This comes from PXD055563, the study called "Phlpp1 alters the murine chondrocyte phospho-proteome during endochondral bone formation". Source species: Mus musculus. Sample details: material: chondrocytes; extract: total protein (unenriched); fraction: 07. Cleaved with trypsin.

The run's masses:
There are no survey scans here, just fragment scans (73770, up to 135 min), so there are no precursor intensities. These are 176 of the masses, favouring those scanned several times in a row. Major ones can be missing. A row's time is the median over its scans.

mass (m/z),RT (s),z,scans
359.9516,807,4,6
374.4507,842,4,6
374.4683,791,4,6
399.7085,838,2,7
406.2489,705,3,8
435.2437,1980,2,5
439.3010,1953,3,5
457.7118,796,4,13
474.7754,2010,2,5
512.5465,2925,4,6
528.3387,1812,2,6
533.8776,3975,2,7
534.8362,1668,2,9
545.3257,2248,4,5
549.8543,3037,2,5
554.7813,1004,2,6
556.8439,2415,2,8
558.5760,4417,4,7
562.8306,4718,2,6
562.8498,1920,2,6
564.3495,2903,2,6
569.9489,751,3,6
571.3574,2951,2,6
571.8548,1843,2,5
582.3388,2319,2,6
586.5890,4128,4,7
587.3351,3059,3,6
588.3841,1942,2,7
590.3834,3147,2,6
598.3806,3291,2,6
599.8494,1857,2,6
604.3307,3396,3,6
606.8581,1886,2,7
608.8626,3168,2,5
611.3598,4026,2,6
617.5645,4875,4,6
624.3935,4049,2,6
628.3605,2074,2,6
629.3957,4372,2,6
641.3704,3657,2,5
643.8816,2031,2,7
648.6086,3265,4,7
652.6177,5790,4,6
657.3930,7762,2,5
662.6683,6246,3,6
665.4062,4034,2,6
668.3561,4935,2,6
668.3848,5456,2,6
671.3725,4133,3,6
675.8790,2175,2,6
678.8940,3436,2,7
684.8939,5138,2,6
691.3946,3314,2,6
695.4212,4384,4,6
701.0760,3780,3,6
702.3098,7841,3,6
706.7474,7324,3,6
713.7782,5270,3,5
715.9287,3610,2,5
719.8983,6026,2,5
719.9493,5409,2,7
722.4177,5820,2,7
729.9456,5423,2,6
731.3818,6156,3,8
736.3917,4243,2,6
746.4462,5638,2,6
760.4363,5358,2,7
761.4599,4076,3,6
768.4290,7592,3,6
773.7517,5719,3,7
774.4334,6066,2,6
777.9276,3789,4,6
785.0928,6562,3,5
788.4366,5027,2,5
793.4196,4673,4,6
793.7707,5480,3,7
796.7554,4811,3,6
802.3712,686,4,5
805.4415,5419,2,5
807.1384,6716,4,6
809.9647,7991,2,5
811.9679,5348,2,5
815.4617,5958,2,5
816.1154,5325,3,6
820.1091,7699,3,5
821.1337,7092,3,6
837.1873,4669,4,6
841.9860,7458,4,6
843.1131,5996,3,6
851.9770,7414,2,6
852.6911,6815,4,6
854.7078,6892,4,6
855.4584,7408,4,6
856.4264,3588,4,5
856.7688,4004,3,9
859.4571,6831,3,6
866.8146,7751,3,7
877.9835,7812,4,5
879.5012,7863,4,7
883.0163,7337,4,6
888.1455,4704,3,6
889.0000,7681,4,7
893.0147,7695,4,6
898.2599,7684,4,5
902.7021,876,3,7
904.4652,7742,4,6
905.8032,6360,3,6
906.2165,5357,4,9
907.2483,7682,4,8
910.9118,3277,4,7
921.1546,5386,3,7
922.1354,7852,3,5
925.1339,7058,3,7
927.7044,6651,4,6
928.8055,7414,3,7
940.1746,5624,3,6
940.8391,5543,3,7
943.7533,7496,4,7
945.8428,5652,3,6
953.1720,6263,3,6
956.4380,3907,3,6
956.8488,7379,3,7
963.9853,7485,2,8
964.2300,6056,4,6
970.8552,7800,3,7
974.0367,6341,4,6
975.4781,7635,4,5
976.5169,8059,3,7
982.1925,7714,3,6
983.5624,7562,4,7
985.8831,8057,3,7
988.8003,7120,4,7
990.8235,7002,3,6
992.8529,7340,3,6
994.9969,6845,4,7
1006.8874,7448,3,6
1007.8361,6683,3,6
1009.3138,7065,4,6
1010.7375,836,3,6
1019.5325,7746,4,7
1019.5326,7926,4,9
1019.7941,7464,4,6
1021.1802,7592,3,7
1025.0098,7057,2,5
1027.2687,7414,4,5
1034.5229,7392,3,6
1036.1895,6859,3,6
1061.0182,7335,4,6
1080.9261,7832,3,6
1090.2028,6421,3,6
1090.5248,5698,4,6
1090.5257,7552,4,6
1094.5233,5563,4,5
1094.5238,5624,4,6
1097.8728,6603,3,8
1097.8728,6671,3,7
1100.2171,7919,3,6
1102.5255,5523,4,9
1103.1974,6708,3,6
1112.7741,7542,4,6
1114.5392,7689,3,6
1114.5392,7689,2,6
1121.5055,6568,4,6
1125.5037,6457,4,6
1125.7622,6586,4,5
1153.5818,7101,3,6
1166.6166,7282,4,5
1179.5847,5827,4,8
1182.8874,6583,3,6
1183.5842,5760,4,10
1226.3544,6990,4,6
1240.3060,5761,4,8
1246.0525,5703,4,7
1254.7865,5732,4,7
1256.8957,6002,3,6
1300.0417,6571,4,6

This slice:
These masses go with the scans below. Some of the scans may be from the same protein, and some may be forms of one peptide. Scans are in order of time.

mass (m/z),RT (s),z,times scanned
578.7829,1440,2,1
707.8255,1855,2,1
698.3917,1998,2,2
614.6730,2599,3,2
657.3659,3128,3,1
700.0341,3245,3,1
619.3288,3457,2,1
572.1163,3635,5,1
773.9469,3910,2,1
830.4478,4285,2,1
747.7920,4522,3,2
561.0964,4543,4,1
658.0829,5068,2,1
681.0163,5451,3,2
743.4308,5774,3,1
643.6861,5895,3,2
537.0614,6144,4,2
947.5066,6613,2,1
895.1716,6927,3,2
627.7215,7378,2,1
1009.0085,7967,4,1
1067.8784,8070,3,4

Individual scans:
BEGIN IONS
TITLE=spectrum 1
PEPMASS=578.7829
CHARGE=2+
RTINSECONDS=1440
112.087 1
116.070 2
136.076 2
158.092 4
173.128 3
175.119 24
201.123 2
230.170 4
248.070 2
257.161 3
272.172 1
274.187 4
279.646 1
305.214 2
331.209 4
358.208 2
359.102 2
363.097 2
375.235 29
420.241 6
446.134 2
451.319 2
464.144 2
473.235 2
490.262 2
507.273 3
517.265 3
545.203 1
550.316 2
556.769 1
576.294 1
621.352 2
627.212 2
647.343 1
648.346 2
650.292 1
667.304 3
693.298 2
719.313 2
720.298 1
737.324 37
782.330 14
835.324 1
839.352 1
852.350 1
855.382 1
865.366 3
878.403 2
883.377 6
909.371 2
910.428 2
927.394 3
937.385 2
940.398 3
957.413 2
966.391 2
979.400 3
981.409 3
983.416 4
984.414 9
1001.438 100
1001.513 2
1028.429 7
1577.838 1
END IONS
Labelled peaks: y1 +R 175.12, y2 +V 274.19, y3 +T 375.24, y4 +D 490.26, y5 +C[+57.0215] 650.29, y6 +S 737.32, b1 +[+304.2071]-D 420.24, b2 +S 507.27, b3 +C[+57.0215] 667.30, b4 +D 782.33, b5 +T 883.38, y1-NH3 158.09, y2-NH3 257.16, y3-NH3 358.21, y4-NH3 473.24, y6-H2O 719.31, y6-NH3 720.30, b5-H2O 865.37, a5 855.38, int(TV-CO) 173.13, int(TV) 201.12, int(SC[+57.0215]) 248.07, int(SC[+57.0215]D) 363.10, int(SC[+57.0215]DT) 464.14, immonium R-NH3 112.09, whole tag 305.21
Hits:
1. [+304.2071]-DSC[+57.0215]DTVR [99%]

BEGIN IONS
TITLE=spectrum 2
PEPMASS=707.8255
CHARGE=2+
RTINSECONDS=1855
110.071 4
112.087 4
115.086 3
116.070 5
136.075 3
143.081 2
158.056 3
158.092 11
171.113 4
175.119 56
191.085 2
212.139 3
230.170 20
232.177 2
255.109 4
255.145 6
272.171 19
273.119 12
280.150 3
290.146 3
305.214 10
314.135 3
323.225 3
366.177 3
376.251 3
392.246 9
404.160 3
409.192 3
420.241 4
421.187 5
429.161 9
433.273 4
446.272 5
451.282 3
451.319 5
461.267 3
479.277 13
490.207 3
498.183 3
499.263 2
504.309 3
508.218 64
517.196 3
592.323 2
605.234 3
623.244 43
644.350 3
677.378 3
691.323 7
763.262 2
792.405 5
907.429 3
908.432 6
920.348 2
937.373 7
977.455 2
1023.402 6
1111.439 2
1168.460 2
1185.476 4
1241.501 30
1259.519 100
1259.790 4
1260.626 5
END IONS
Labelled peaks: y1 +R 175.12, y2 +D 290.15, y3 +M 421.19, y4 +S 508.22, y5 +D 623.24, y9 1023.40, b1 +[+304.2071]-S 392.25, b2 +S 479.28, b4 +PT 677.38, b5 +D 792.41, b6 +D 907.43, y1-NH3 158.09, y2-NH3 273.12, y3-NH3 404.16, y4-H2O 490.21, y5-H2O 605.23, b2-H2O 461.27, a2 451.28, int(PTD) 314.14, int(PTDD) 429.16, immonium R-NH3 112.09, whole tag 305.21
Hits:
1. [+304.2071]-SSPTDDSMDR [99%]

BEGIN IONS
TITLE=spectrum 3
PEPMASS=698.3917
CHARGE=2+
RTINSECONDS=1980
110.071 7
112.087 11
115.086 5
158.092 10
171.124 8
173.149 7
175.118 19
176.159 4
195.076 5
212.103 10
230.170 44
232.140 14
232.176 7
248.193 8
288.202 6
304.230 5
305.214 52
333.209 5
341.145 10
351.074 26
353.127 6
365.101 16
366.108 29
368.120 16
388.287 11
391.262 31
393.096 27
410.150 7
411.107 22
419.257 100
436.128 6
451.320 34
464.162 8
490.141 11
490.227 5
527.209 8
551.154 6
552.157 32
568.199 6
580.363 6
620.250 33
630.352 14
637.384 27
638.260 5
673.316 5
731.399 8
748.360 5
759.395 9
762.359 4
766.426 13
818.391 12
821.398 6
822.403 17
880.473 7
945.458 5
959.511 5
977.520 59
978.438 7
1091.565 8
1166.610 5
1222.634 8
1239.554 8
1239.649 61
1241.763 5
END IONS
Labelled peaks: y1 +K[+304.2071] 451.32, y2 +E 580.36, y3 +G 637.38, y4 +E 766.43, y5 +N 880.47, y6 +P 977.52, b1 +[+304.2071]-N 419.26, b3 +PN 630.35, b4 +E 759.40, b6 +GE 945.46, y6-H2O 959.51, a1 391.26, a4 731.40, int(PNE) 341.15, int(PNEGE) 527.21, whole tag 305.21
Hits:
1. [+304.2071]-NPNEGEK[+304.2071] [99%]

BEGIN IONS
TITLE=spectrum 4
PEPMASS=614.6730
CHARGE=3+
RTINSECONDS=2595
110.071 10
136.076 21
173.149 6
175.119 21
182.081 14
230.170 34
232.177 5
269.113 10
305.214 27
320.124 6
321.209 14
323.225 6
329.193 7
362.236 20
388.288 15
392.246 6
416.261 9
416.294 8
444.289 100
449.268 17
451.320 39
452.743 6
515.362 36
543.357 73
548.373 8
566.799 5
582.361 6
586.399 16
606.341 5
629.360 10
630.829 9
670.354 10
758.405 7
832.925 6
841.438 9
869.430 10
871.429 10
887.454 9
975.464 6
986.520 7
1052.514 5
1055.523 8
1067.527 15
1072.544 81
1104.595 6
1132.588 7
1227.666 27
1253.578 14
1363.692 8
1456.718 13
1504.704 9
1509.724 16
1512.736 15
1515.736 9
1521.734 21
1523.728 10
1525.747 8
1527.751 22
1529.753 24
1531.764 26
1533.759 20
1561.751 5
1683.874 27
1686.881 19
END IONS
Labelled peaks: y1 +K[+304.2071] 451.32, y2 +M 582.36, b1 +[+304.2071]-G 362.24, b5(2+) 452.74, b7 +VE 1132.59, b7(2+) 566.80, b8(2+) +Q 630.83, b4-NH3 758.41, b5-NH3 887.45, b6-NH3 986.52, a7 1104.60, whole tag 305.21
Hits:
1. [+304.2071]-GQREEVEQMK[+304.2071] [90%]

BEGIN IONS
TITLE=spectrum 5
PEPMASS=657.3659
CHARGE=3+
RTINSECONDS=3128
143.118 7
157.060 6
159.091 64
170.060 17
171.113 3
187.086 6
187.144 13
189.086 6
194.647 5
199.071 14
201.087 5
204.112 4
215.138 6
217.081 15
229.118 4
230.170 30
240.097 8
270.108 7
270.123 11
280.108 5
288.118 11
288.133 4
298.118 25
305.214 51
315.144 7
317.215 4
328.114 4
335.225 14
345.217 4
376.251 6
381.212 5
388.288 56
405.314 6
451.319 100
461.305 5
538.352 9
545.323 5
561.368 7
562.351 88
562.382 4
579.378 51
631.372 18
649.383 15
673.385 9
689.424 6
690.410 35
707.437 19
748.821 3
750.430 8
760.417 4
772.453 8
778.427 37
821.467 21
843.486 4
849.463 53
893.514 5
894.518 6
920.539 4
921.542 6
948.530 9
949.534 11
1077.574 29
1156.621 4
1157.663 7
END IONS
Labelled peaks: y1 +K[+304.2071] 451.32, y2 +Q 579.38, y3 +Q 707.44, y4 +W 893.51, b2 +K[+304.2071]E 562.35, b3 +S 649.38, b4 +E 778.43, b5 +A 849.46, b6 +V 948.53, b7 +E 1077.57, y2-H2O 561.37, y3-H2O 689.42, y3-NH3 690.41, b2-NH3 545.32, b3-H2O 631.37, b4-H2O 760.42, a1 405.31, a4 750.43, a5 821.47, a6 920.54, int(AV-CO) 143.12, int(AV) 171.11, int(ES-CO) 189.09, int(ES-H2O) 199.07, int(EA) 201.09, int(ES) 217.08, int(VE) 229.12, int(SEA-H2O) 270.11, int(SEA) 288.12, int(WQ) 315.14, immonium W 159.09, whole tag 305.21
Hits:
1. K[+304.2071]ESEAVEWQQK[+304.2071] [99%]

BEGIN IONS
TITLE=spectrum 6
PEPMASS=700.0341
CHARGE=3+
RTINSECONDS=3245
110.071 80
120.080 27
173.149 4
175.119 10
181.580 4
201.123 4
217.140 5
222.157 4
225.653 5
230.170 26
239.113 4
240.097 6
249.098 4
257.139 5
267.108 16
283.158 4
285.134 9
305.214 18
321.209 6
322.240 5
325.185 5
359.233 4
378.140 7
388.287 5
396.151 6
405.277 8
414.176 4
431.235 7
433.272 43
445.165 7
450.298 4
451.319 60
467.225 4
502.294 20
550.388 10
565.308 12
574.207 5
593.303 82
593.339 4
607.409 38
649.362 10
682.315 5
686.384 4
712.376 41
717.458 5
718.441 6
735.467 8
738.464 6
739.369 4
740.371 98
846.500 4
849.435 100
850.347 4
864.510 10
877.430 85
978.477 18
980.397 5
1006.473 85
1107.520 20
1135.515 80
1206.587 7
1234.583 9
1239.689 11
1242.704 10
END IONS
Labelled peaks: y1 +K[+304.2071] 451.32, y2 +V 550.39, y3 +G 607.41, y4 +Q 735.47, y5 +E 864.51, b1 +[+304.2071]-Q 433.27, b2 +C[+57.0215] 593.30, b3 +F 740.37, b4 +H 877.43, b5 +E 1006.47, b6 +E 1135.52, b7 +V 1234.58, b8(2+) +E 682.32, y4-H2O 717.46, y4-NH3 718.44, y5-H2O 846.50, a1 405.28, a2 565.31, a3 712.38, a4 849.44, a5 978.48, a6 1107.52, a7 1206.59, int(HE-CO) 239.11, int(HE-H2O) 249.10, int(FH-CO) 257.14, int(HE) 267.11, int(FH) 285.13, int(HEE-H2O) 378.14, int(HEE) 396.15, int(FHE) 414.18, int(C[+57.0215]FH) 445.17, int(C[+57.0215]FHE) 574.21, immonium H 110.07, immonium F 120.08, whole tag 305.21
Hits:
1. [+304.2071]-QC[+57.0215]FHEEVEQGVK[+304.2071] [99%]

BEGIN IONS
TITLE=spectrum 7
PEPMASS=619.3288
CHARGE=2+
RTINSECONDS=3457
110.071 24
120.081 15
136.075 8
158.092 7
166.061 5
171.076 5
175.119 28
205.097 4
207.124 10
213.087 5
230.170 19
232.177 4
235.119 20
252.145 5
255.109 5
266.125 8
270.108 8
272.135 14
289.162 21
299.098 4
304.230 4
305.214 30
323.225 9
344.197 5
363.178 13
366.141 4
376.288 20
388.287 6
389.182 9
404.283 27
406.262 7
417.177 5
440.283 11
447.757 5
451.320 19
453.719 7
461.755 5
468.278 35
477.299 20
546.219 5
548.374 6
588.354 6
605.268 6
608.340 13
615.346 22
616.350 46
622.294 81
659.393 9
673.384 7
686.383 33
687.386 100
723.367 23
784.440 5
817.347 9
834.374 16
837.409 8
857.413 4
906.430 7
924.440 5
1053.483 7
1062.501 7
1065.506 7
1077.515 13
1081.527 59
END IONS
Labelled peaks: y1 +R 175.12, y2 +N 289.16, y5 +GFE 622.29, y7 +PD 834.37, b1 +[+304.2071]-V 404.28, b4 +PDG 673.38, y1-NH3 158.09, y2-NH3 272.14, y5-NH3 605.27, y7-NH3 817.35, a1 376.29, int(PDG) 270.11, int(PDGF) 417.18, int(PDGFE) 546.22, immonium F 120.08, whole tag 305.21
Hits:
1. [+304.2071]-VPDGFENR [98%]

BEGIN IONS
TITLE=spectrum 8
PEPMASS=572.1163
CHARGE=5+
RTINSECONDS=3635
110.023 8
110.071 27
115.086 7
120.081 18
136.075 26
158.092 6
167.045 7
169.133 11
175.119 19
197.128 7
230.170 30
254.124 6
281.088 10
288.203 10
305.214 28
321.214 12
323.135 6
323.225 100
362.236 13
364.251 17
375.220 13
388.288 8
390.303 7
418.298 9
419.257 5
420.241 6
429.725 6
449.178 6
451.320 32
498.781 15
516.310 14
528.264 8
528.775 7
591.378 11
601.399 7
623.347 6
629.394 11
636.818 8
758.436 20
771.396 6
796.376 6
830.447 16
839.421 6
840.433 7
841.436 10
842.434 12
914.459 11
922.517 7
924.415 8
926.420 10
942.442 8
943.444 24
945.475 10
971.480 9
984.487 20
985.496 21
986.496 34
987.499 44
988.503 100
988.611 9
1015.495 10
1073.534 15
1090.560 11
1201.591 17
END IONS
Labelled peaks: -
Hits: unidentified

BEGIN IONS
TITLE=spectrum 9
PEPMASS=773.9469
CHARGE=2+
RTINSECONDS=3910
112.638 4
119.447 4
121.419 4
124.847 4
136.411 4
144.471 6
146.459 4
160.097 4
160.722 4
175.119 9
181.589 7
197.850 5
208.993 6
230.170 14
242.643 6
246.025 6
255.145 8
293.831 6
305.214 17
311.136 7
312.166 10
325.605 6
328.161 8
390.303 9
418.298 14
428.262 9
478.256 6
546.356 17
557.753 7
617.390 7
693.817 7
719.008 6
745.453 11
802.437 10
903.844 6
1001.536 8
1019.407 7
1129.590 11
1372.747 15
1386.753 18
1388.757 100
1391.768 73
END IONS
Labelled peaks: y1 +R 175.12, y4 +VGP 428.26, y8 802.44, y10 +AQ 1001.54, y11 +Q 1129.59, b1 +[+304.2071]-L 418.30, b2 +Q 546.36, b3 +A 617.39, b4 +Q 745.45, y2-NH3 255.15, y3-NH3 312.17, a1 390.30, int(QAQ) 328.16, whole tag 305.21
Hits:
1. [+304.2071]-LQAQSLSSVGPR [99%]

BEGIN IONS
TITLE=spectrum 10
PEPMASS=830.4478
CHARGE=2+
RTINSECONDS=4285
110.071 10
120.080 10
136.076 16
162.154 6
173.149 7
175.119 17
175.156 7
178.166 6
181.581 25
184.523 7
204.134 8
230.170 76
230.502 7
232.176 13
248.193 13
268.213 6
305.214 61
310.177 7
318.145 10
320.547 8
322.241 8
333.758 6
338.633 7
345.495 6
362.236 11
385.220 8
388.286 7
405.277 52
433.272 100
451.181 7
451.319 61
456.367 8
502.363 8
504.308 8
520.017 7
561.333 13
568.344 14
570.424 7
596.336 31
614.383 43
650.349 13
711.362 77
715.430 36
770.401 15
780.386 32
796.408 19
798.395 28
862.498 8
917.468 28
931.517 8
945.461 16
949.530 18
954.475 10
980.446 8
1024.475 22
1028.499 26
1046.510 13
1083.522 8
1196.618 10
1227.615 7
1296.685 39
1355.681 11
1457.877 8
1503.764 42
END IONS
Labelled peaks: y1 +K[+304.2071] 451.32, y2 +Y 614.38, y3 +T 715.43, y4 +F 862.50, y5 +S 949.53, y7 +YD 1227.62, b1 +[+304.2071]-Q 433.27, b2 +Y 596.34, b3 +D 711.36, b4 +S 798.40, b5 +F 945.46, b6 +T 1046.51, y5-H2O 931.52, b4-H2O 780.39, b6-H2O 1028.50, a1 405.28, a2 568.34, a4 770.40, a5 917.47, int(DSFT) 451.18, immonium F 120.08, immonium Y 136.08, whole tag 305.21
Hits:
1. [+304.2071]-QYDSFTYK[+304.2071] [99%]

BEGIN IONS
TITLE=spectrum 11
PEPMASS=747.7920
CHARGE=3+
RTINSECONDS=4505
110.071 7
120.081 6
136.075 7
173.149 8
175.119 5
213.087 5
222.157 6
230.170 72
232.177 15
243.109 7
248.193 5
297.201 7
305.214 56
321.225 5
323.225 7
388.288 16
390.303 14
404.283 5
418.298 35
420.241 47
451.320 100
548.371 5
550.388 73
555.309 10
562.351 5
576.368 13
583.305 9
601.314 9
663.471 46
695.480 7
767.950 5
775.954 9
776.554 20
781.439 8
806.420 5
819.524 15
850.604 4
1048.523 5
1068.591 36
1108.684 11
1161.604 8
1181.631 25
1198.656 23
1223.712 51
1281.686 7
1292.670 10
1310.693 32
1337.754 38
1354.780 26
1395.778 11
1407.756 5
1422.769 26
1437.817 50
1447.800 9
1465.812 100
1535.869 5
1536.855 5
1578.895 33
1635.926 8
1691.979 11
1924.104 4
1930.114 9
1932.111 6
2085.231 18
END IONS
Labelled peaks: y1 +K[+304.2071] 451.32, y2 +V 550.39, y3 +I 663.47, y4 +L 776.55, b1 +[+304.2071]-I 418.30, b2 +K[+304.2071] 850.60, b4 +EE 1108.68, b5 +D 1223.71, b6 +N 1337.75, b7 +Q 1465.81, b8 +L 1578.90, b9 +I 1691.98, b7-H2O 1447.80, b8-NH3(2+) 781.44, a1 390.30, a7 1437.82, int(NQ) 243.11, int(K[+304.2071]E) 562.35, int(K[+304.2071]EED) 806.42, whole tag 305.21
Hits:
1. [+304.2071]-IK[+304.2071]EEDNQLIVK[+304.2071] [99%]

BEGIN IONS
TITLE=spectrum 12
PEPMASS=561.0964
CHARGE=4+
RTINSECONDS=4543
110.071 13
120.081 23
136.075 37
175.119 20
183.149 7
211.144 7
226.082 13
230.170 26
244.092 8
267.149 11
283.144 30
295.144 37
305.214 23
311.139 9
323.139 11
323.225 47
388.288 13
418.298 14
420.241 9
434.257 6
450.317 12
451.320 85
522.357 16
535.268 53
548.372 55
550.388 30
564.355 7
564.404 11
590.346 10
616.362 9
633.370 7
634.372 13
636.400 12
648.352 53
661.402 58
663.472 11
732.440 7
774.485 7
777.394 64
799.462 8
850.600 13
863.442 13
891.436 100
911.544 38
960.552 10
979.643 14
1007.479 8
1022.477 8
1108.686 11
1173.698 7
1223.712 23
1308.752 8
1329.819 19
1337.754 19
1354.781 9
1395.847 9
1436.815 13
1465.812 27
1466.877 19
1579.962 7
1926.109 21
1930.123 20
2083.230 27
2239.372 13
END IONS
The same neutral mass as scan 11, in a different charge state. The peaks in common include that scan's b2, b4, b5, b6, b7, y1, y2 and y3.
Labelled peaks: y1 +K[+304.2071] 451.32, y2 +V 550.39, y3 +I 663.47, b1 +[+304.2071]-I 418.30, b2 +K[+304.2071] 850.60, b3 +E 979.64, b4 +E 1108.69, b5 +D 1223.71, b6 +N 1337.75, b7 +Q 1465.81, whole tag 305.21
Hits:
1. [+304.2071]-IK[+304.2071]EEDNQLIVK[+304.2071] [99%]

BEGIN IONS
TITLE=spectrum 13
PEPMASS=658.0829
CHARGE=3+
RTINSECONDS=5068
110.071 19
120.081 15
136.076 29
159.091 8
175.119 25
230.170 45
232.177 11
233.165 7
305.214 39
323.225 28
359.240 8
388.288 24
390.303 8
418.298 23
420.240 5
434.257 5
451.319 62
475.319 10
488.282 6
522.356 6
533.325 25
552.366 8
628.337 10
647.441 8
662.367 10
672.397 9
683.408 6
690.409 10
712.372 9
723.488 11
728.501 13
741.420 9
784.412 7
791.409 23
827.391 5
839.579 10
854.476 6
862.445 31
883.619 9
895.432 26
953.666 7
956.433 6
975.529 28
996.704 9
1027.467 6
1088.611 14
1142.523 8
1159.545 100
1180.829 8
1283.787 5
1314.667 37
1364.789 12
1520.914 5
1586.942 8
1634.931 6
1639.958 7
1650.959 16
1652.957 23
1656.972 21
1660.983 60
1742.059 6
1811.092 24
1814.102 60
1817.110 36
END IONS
Labelled peaks: y1 +K[+304.2071] 451.32, y2 +K[+304.2071] 883.62, y3 +L 996.70, y5 +AL 1180.83, b1 +[+304.2071]-L 418.30, b2 +D 533.33, b3 +E 662.37, b4 +E 791.41, b5 +A 862.45, b6 +L 975.53, b7 +L 1088.61, b8 +K[+304.2071] 1520.91, a1 390.30, whole tag 305.21
Hits:
1. [+304.2071]-LDEEALLK[+304.2071]K[+304.2071] isolated at M+1 [99%]

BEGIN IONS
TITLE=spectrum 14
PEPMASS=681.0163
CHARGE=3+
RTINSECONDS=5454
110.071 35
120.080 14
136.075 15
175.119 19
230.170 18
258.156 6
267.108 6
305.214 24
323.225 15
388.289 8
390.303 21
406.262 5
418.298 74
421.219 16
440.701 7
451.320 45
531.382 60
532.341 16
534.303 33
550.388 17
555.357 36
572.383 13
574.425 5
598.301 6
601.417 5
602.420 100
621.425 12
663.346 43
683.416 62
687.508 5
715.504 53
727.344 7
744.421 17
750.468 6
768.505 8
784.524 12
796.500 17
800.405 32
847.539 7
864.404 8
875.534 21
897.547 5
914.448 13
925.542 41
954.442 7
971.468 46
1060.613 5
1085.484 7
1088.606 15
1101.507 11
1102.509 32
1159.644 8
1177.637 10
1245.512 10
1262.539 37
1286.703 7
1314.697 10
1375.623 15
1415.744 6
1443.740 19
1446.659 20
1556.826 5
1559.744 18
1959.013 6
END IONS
Labelled peaks: y1 +R 175.12, y4 +LYM[+15.9949] 598.30, y5 +E 727.34, y6 +H 864.40, b1 +[+304.2071]-I 418.30, b2 +L 531.38, b3 +A 602.42, b4 +L 715.50, b5 +C[+57.0215] 875.53, b8 +MGN 1177.64, b9 +H 1314.70, b10 +E 1443.74, b11 +L 1556.83, y2-CH4SO 258.16, y3-CH4SO 421.22, y4-CH4SO 534.30, y5-CH4SO 663.35, y6-CH4SO 800.41, y7-CH4SO 914.45, y8-CH4SO 971.47, y9-CH4SO 1102.51, y10-CH4SO 1262.54, y11-CH4SO 1375.62, y12-CH4SO 1446.66, y13-CH4SO 1559.74, a1 390.30, a3 574.43, a4 687.51, a5 847.54, a9 1286.70, a10 1415.74, immonium H 110.07, immonium Y 136.08, whole tag 305.21
Hits:
1. [+304.2071]-ILALC[+57.0215]MGNHELYM[+15.9949]R [99%]

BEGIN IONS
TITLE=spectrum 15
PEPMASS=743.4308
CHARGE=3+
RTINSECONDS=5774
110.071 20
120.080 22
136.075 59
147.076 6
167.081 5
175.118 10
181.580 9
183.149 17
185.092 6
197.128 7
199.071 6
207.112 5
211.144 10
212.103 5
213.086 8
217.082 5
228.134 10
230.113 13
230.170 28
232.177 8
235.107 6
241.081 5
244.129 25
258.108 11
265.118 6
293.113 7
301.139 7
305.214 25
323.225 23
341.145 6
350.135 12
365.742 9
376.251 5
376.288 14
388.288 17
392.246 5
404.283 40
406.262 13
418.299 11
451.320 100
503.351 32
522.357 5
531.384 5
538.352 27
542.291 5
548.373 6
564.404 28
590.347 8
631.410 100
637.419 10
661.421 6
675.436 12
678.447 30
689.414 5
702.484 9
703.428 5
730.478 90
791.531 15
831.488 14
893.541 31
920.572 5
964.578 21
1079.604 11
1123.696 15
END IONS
Labelled peaks: y1 +K[+304.2071] 451.32, y2 +L 564.40, y3 +N 678.45, y4 +I 791.53, y5 +E 920.57, b1 +[+304.2071]-V 404.28, b2 +V 503.35, b3 +Q 631.41, b4 +V 730.48, b5 +Y 893.54, b6 +A 964.58, b7 +D 1079.60, y3-NH3 661.42, a1 376.29, a4 702.48, int(DT-H2O) 199.07, int(YA-CO) 207.11, int(TQ-H2O) 212.10, int(DT) 217.08, int(VQ) 228.13, int(TQ) 230.11, int(YA) 235.11, int(QE) 258.11, int(YAD) 350.14, immonium Y 136.08, whole tag 305.21
Hits:
1. [+304.2071]-VVQVYADTQEINLK[+304.2071] [99%]

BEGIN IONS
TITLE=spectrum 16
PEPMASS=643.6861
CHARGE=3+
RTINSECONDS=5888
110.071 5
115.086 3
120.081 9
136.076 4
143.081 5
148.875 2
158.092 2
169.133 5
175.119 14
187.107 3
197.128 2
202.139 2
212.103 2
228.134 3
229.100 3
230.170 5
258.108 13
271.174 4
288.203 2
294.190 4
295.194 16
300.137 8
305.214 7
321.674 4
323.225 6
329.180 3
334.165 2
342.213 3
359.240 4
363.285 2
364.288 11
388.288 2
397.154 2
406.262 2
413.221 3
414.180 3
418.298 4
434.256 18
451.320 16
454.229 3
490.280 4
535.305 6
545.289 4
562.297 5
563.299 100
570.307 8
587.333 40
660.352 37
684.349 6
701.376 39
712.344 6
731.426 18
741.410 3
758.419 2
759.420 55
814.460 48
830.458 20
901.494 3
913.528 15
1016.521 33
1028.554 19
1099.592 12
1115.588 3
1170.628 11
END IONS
Labelled peaks: y1 +R 175.12, y2 +L 288.20, y3 +A 359.24, y4 +M 490.28, y5 +P 587.33, y6 +N 701.38, y7 +I 814.46, y8 +V 913.53, y9 +D 1028.55, y10 +A 1099.59, y11 +A 1170.63, b1 +[+304.2071]-E 434.26, b2 +E 563.30, b3 +P 660.35, b4 +V 759.42, b5 +A 830.46, b6 +A 901.49, b7 +D 1016.52, b8 +V 1115.59, y1-NH3 158.09, y2-NH3 271.17, y3-NH3 342.21, y5-NH3 570.31, y6-NH3 684.35, b2-H2O 545.29, b4-H2O 741.41, a1 406.26, a2 535.31, a4 731.43, int(AA-CO) 115.09, int(AA) 143.08, int(PV-CO) 169.13, int(PV) 197.13, int(NP) 212.10, int(IN) 228.13, int(PM) 229.10, int(AAD) 258.11, int(PMA) 300.14, int(PMAL) 413.22, int(NPMA) 414.18, int(PVAAD) 454.23, whole tag 305.21
Hits:
1. [+304.2071]-EEPVAADVINPMALR [99%]

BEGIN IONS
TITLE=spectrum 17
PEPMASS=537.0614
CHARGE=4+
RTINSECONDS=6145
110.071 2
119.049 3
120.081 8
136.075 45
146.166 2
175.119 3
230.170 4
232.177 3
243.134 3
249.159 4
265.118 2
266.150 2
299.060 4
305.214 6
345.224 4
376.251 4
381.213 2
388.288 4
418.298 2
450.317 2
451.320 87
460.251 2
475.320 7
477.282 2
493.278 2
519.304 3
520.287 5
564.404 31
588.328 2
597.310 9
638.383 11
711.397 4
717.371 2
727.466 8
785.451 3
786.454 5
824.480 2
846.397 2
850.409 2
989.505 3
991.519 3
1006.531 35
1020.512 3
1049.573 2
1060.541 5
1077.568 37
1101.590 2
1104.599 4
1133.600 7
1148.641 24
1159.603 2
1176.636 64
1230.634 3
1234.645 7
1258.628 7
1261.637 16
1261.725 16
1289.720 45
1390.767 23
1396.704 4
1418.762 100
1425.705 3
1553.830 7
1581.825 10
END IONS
Labelled peaks: y1 +K[+304.2071] 451.32, y2 +L 564.40, y3 +Y 727.47, b2 +[+304.2071]-GM 493.28, b6 1006.53, b7 +A 1077.57, b8 +V 1176.64, b9 +L 1289.72, b10 +E 1418.76, b11 +Y 1581.83, b6-NH3 989.51, b7-NH3 1060.54, b8-NH3 1159.60, a7 1049.57, a8 1148.64, a9 1261.73, a10 1390.77, a11 1553.83, int(LE) 243.13, immonium Y 136.08, whole tag 305.21
Hits:
1. [+304.2071]-GMLREDAVLEYLK[+304.2071] [99%]
Further peaks fit a co-eluting peptide: [+304.2071]-AVYFILHDGLR/3 at m/z 536.65, with y1 175.12, y3 345.22, y4 460.25, b2 475.32, y5 597.31, b3 638.38, b4 785.45

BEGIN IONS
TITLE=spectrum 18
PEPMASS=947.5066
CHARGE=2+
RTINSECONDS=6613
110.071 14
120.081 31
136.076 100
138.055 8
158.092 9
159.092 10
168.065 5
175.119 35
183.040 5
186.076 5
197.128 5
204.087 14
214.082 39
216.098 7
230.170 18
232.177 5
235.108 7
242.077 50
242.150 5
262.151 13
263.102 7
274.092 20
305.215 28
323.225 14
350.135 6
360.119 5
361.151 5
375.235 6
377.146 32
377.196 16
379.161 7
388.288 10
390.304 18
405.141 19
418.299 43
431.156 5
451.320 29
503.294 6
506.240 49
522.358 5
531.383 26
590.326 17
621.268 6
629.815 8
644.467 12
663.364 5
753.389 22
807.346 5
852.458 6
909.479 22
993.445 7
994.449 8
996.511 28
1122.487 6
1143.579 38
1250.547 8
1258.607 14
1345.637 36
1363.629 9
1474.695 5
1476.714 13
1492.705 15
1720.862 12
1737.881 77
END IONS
Labelled peaks: y1 +R 175.12, y3 +AM 377.20, y4 +E 506.24, y5 +D 621.27, y6 +W 807.35, y8 +SV 993.45, y9 +E 1122.49, y10 +Q 1250.55, y11 +I 1363.63, y12 +L 1476.71, b1 +[+304.2071]-L 418.30, b2 +L 531.38, b3 +I 644.47, y1-NH3 158.09, a1 390.30, int(WDE) 431.16, immonium W 159.09, whole tag 305.22, y8 iso1 994.45
Hits:
1. [+304.2071]-LLIQESVWDEAMR [99%]

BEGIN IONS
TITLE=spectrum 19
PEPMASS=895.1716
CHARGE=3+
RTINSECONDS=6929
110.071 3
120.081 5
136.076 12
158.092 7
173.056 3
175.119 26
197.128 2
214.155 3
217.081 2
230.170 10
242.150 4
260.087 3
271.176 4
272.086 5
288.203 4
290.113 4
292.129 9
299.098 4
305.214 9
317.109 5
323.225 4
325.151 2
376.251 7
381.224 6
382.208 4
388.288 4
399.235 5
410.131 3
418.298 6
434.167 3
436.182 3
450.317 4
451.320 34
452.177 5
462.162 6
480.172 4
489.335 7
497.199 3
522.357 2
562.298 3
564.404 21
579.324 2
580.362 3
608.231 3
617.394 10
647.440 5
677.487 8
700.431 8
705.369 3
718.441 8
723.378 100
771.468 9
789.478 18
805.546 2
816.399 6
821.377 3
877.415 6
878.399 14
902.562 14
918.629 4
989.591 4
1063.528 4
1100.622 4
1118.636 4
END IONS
Labelled peaks: y1 +K[+304.2071] 451.32, y2 +L 564.40, y3 +I 677.49, y4 +Q 805.55, y5 +L 918.63, b1 +[+304.2071]-A 376.25, b2 +L 489.34, b3 +Q 617.39, b4 +T 718.44, b5 +A 789.48, b6 +L 902.56, b7 +S 989.59, b8 +E 1118.64, b4-H2O 700.43, b5-H2O 771.47, b8-H2O 1100.62, int(SGD) 260.09, whole tag 305.21
Hits:
1. [+304.2071]-ALQTALSESGDSSDVLQILK[+304.2071] [99%]

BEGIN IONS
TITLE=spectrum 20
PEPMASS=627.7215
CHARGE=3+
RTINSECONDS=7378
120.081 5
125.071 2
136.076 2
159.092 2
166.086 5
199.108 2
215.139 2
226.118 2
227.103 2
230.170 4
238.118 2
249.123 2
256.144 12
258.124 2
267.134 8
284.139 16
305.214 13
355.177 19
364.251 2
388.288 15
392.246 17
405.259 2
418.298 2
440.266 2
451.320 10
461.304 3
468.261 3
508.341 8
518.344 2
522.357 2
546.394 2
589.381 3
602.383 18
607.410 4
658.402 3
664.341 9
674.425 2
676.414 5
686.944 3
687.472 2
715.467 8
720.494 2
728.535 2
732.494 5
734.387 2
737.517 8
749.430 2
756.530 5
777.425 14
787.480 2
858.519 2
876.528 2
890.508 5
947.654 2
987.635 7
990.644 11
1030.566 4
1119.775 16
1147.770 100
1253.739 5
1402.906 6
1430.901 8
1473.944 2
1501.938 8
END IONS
Labelled peaks: y1 +K[+304.2071] 451.32, y2 +G 508.34, y3 +V 607.41, y4 +L 720.49, b3 +[+304.2071]-AC[+57.0215]Q 664.34, b4 +I 777.43, b5 +I 890.51, b7-H2O 1030.57, a4 749.43, whole tag 305.21
Hits:
1. [+304.2071]-AC[+57.0215]QIIASILVGK[+304.2071] [90%]

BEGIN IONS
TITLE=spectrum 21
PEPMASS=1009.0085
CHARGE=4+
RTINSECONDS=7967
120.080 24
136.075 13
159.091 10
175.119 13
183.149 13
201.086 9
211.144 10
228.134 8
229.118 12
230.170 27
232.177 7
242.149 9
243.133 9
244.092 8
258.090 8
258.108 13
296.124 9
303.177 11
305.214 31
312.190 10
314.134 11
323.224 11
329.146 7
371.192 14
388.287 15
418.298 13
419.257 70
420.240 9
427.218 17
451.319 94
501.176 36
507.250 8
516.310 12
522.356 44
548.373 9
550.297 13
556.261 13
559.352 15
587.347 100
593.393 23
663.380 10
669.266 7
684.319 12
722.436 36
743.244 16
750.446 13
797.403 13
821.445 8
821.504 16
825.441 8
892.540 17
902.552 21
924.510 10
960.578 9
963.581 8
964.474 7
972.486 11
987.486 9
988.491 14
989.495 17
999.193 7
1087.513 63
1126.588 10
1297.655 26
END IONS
Labelled peaks: y1 +K[+304.2071] 451.32, y2 +A 522.36, y3 +A 593.39, y4 +E 722.44, y5 +V 821.50, y6 +A 892.54, y7 +A 963.58, b1 +[+304.2071]-N 419.26, b2 +P 516.31, b3 +A 587.35, b6 +PC[+57.0215]Q 972.49, b7 +D 1087.51, b9 +PI 1297.66, a3 559.35, int(PI-CO) 183.15, int(AE) 201.09, int(PI) 211.14, int(NL) 228.13, int(DI) 229.12, int(LQ) 242.15, int(QD) 244.09, int(PC[+57.0215]) 258.09, int(PIT) 312.19, int(QAE) 329.15, int(DIAA) 371.19, int(DPIT) 427.22, int(PC[+57.0215]QD) 501.18, int(PAPC[+57.0215]QD) 669.27, whole tag 305.21
Hits:
1. [+304.2071]-NPAPC[+57.0215]QDPITGENLASC[+57.0215]LQAEAEDIAAAVEAAK[+304.2071] [90%]

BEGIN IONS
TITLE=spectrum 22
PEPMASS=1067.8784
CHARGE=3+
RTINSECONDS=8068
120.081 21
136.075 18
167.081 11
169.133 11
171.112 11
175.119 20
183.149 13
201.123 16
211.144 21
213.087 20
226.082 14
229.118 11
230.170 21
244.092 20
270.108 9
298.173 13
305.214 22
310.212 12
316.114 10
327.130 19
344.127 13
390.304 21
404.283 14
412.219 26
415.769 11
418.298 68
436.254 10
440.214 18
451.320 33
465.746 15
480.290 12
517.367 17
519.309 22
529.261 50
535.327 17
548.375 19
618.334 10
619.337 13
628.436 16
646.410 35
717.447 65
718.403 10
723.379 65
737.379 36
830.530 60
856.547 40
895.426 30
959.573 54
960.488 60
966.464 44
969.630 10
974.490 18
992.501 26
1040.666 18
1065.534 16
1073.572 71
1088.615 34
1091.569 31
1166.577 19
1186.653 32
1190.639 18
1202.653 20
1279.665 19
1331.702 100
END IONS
Labelled peaks: y6 529.26, b1 +[+304.2071]-L 418.30, b2 +V 517.37, b3 +E 646.41, b4 +A 717.45, b5 +L 830.53, b6 +E 959.57, b7 +E 1088.62, b8 +N 1202.65, b9 +E 1331.70, a1 390.30, int(PDG) 270.11, int(AED) 316.11, int(PDGG) 327.13, int(PDGGL) 440.21, whole tag 305.21
Hits:
1. [+304.2071]-LVEALEENELTSLAEDLLGQ[+0.9840]AEPDGGLA [85%]

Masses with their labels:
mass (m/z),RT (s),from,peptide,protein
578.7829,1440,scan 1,[+304.2071]-DSC[+57.0215]DTVR,Hspbp1
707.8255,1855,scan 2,[+304.2071]-SSPTDDSMDR,Hspbp1
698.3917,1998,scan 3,[+304.2071]-NPNEGEK[+304.2071],Dnaja1
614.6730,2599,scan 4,[+304.2071]-GQREEVEQMK[+304.2071],Hspbp1
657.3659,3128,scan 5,K[+304.2071]ESEAVEWQQK[+304.2071],Msn
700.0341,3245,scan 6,[+304.2071]-QC[+57.0215]FHEEVEQGVK[+304.2071],Tmed3
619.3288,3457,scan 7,[+304.2071]-VPDGFENR,Polr3a
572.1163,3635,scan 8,no label,-
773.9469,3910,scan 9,[+304.2071]-LQAQSLSSVGPR,Sart1
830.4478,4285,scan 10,[+304.2071]-QYDSFTYK[+304.2071],Tmed3
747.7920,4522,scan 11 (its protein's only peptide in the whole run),[+304.2071]-IK[+304.2071]EEDNQLIVK[+304.2071],Cd82 (rests on one peptide)
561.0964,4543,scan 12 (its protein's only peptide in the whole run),[+304.2071]-IK[+304.2071]EEDNQLIVK[+304.2071],Cd82 (rests on one peptide)
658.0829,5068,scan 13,[+304.2071]-LDEEALLK[+304.2071]K[+304.2071] isolated at M+1,Sart1
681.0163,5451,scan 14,[+304.2071]-ILALC[+57.0215]MGNHELYM[+15.9949]R,Msn (or a close relative)
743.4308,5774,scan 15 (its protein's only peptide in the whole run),[+304.2071]-VVQVYADTQEINLK[+304.2071],Trim33 (rests on one peptide)
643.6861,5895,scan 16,[+304.2071]-EEPVAADVINPMALR,Sart1
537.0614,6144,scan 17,[+304.2071]-GMLREDAVLEYLK[+304.2071],Msn
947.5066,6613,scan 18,[+304.2071]-LLIQESVWDEAMR,Aldh16a1
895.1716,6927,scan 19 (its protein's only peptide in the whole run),[+304.2071]-ALQTALSESGDSSDVLQILK[+304.2071],Tradd (rests on one peptide)
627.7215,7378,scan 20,[+304.2071]-AC[+57.0215]QIIASILVGK[+304.2071],Polr3a
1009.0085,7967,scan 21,[+304.2071]-NPAPC[+57.0215]QDPITGENLASC[+57.0215]LQAEAEDIAAAVEAAK[+304.2071],Aldh16a1
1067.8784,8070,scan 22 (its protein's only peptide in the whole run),[+304.2071]-LVEALEENELTSLAEDLLGQ[+0.9840]AEPDGGLA,Tradd (rests on one peptide)

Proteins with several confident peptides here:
- Scans 1, 2 and 4: 3 peptides of Hsp70-binding protein 1 (Hspbp1, Q99P31). These scans cover residues 83-92, 197-203 and 348-357 of its 357 residues.
- Scans 5, 14 and 17: 3 peptides of Moesin (Msn, P26041). These scans cover residues 181-193, 280-293 and 438-448 of its 577 residues. 1 of the peptides could also come from a close relative.
- Scans 6 and 10: 2 peptides of Transmembrane emp24 domain-containing protein 3 (Tmed3, Q78IS1). These scans cover residues 43-54 and 88-95 of its 221 residues.
- Scans 7 and 20: 2 peptides of DNA-directed RNA polymerase subunit (Polr3a, B2RXC6). These scans cover residues 564-575 and 809-816 of its 1390 residues.
- Scans 9, 13 and 16: 3 peptides of U4/U6.U5 tri-snRNP-associated protein 1 (Sart1, Q9Z315). These scans cover residues 148-162, 374-385 and 756-764 of its 806 residues.
- Scans 18 and 21: 2 peptides of Aldehyde dehydrogenase family 16 member A1 (Aldh16a1, Q571I9). These scans cover residues 55-87 and 309-321 of its 802 residues.
- Scans 19 and 22: 2 peptides of Tumor necrosis factor receptor type 1-associated DEATH domain protein (Tradd, Q3U0V2). These scans cover residues 44-63 and 283-310 of its 310 residues.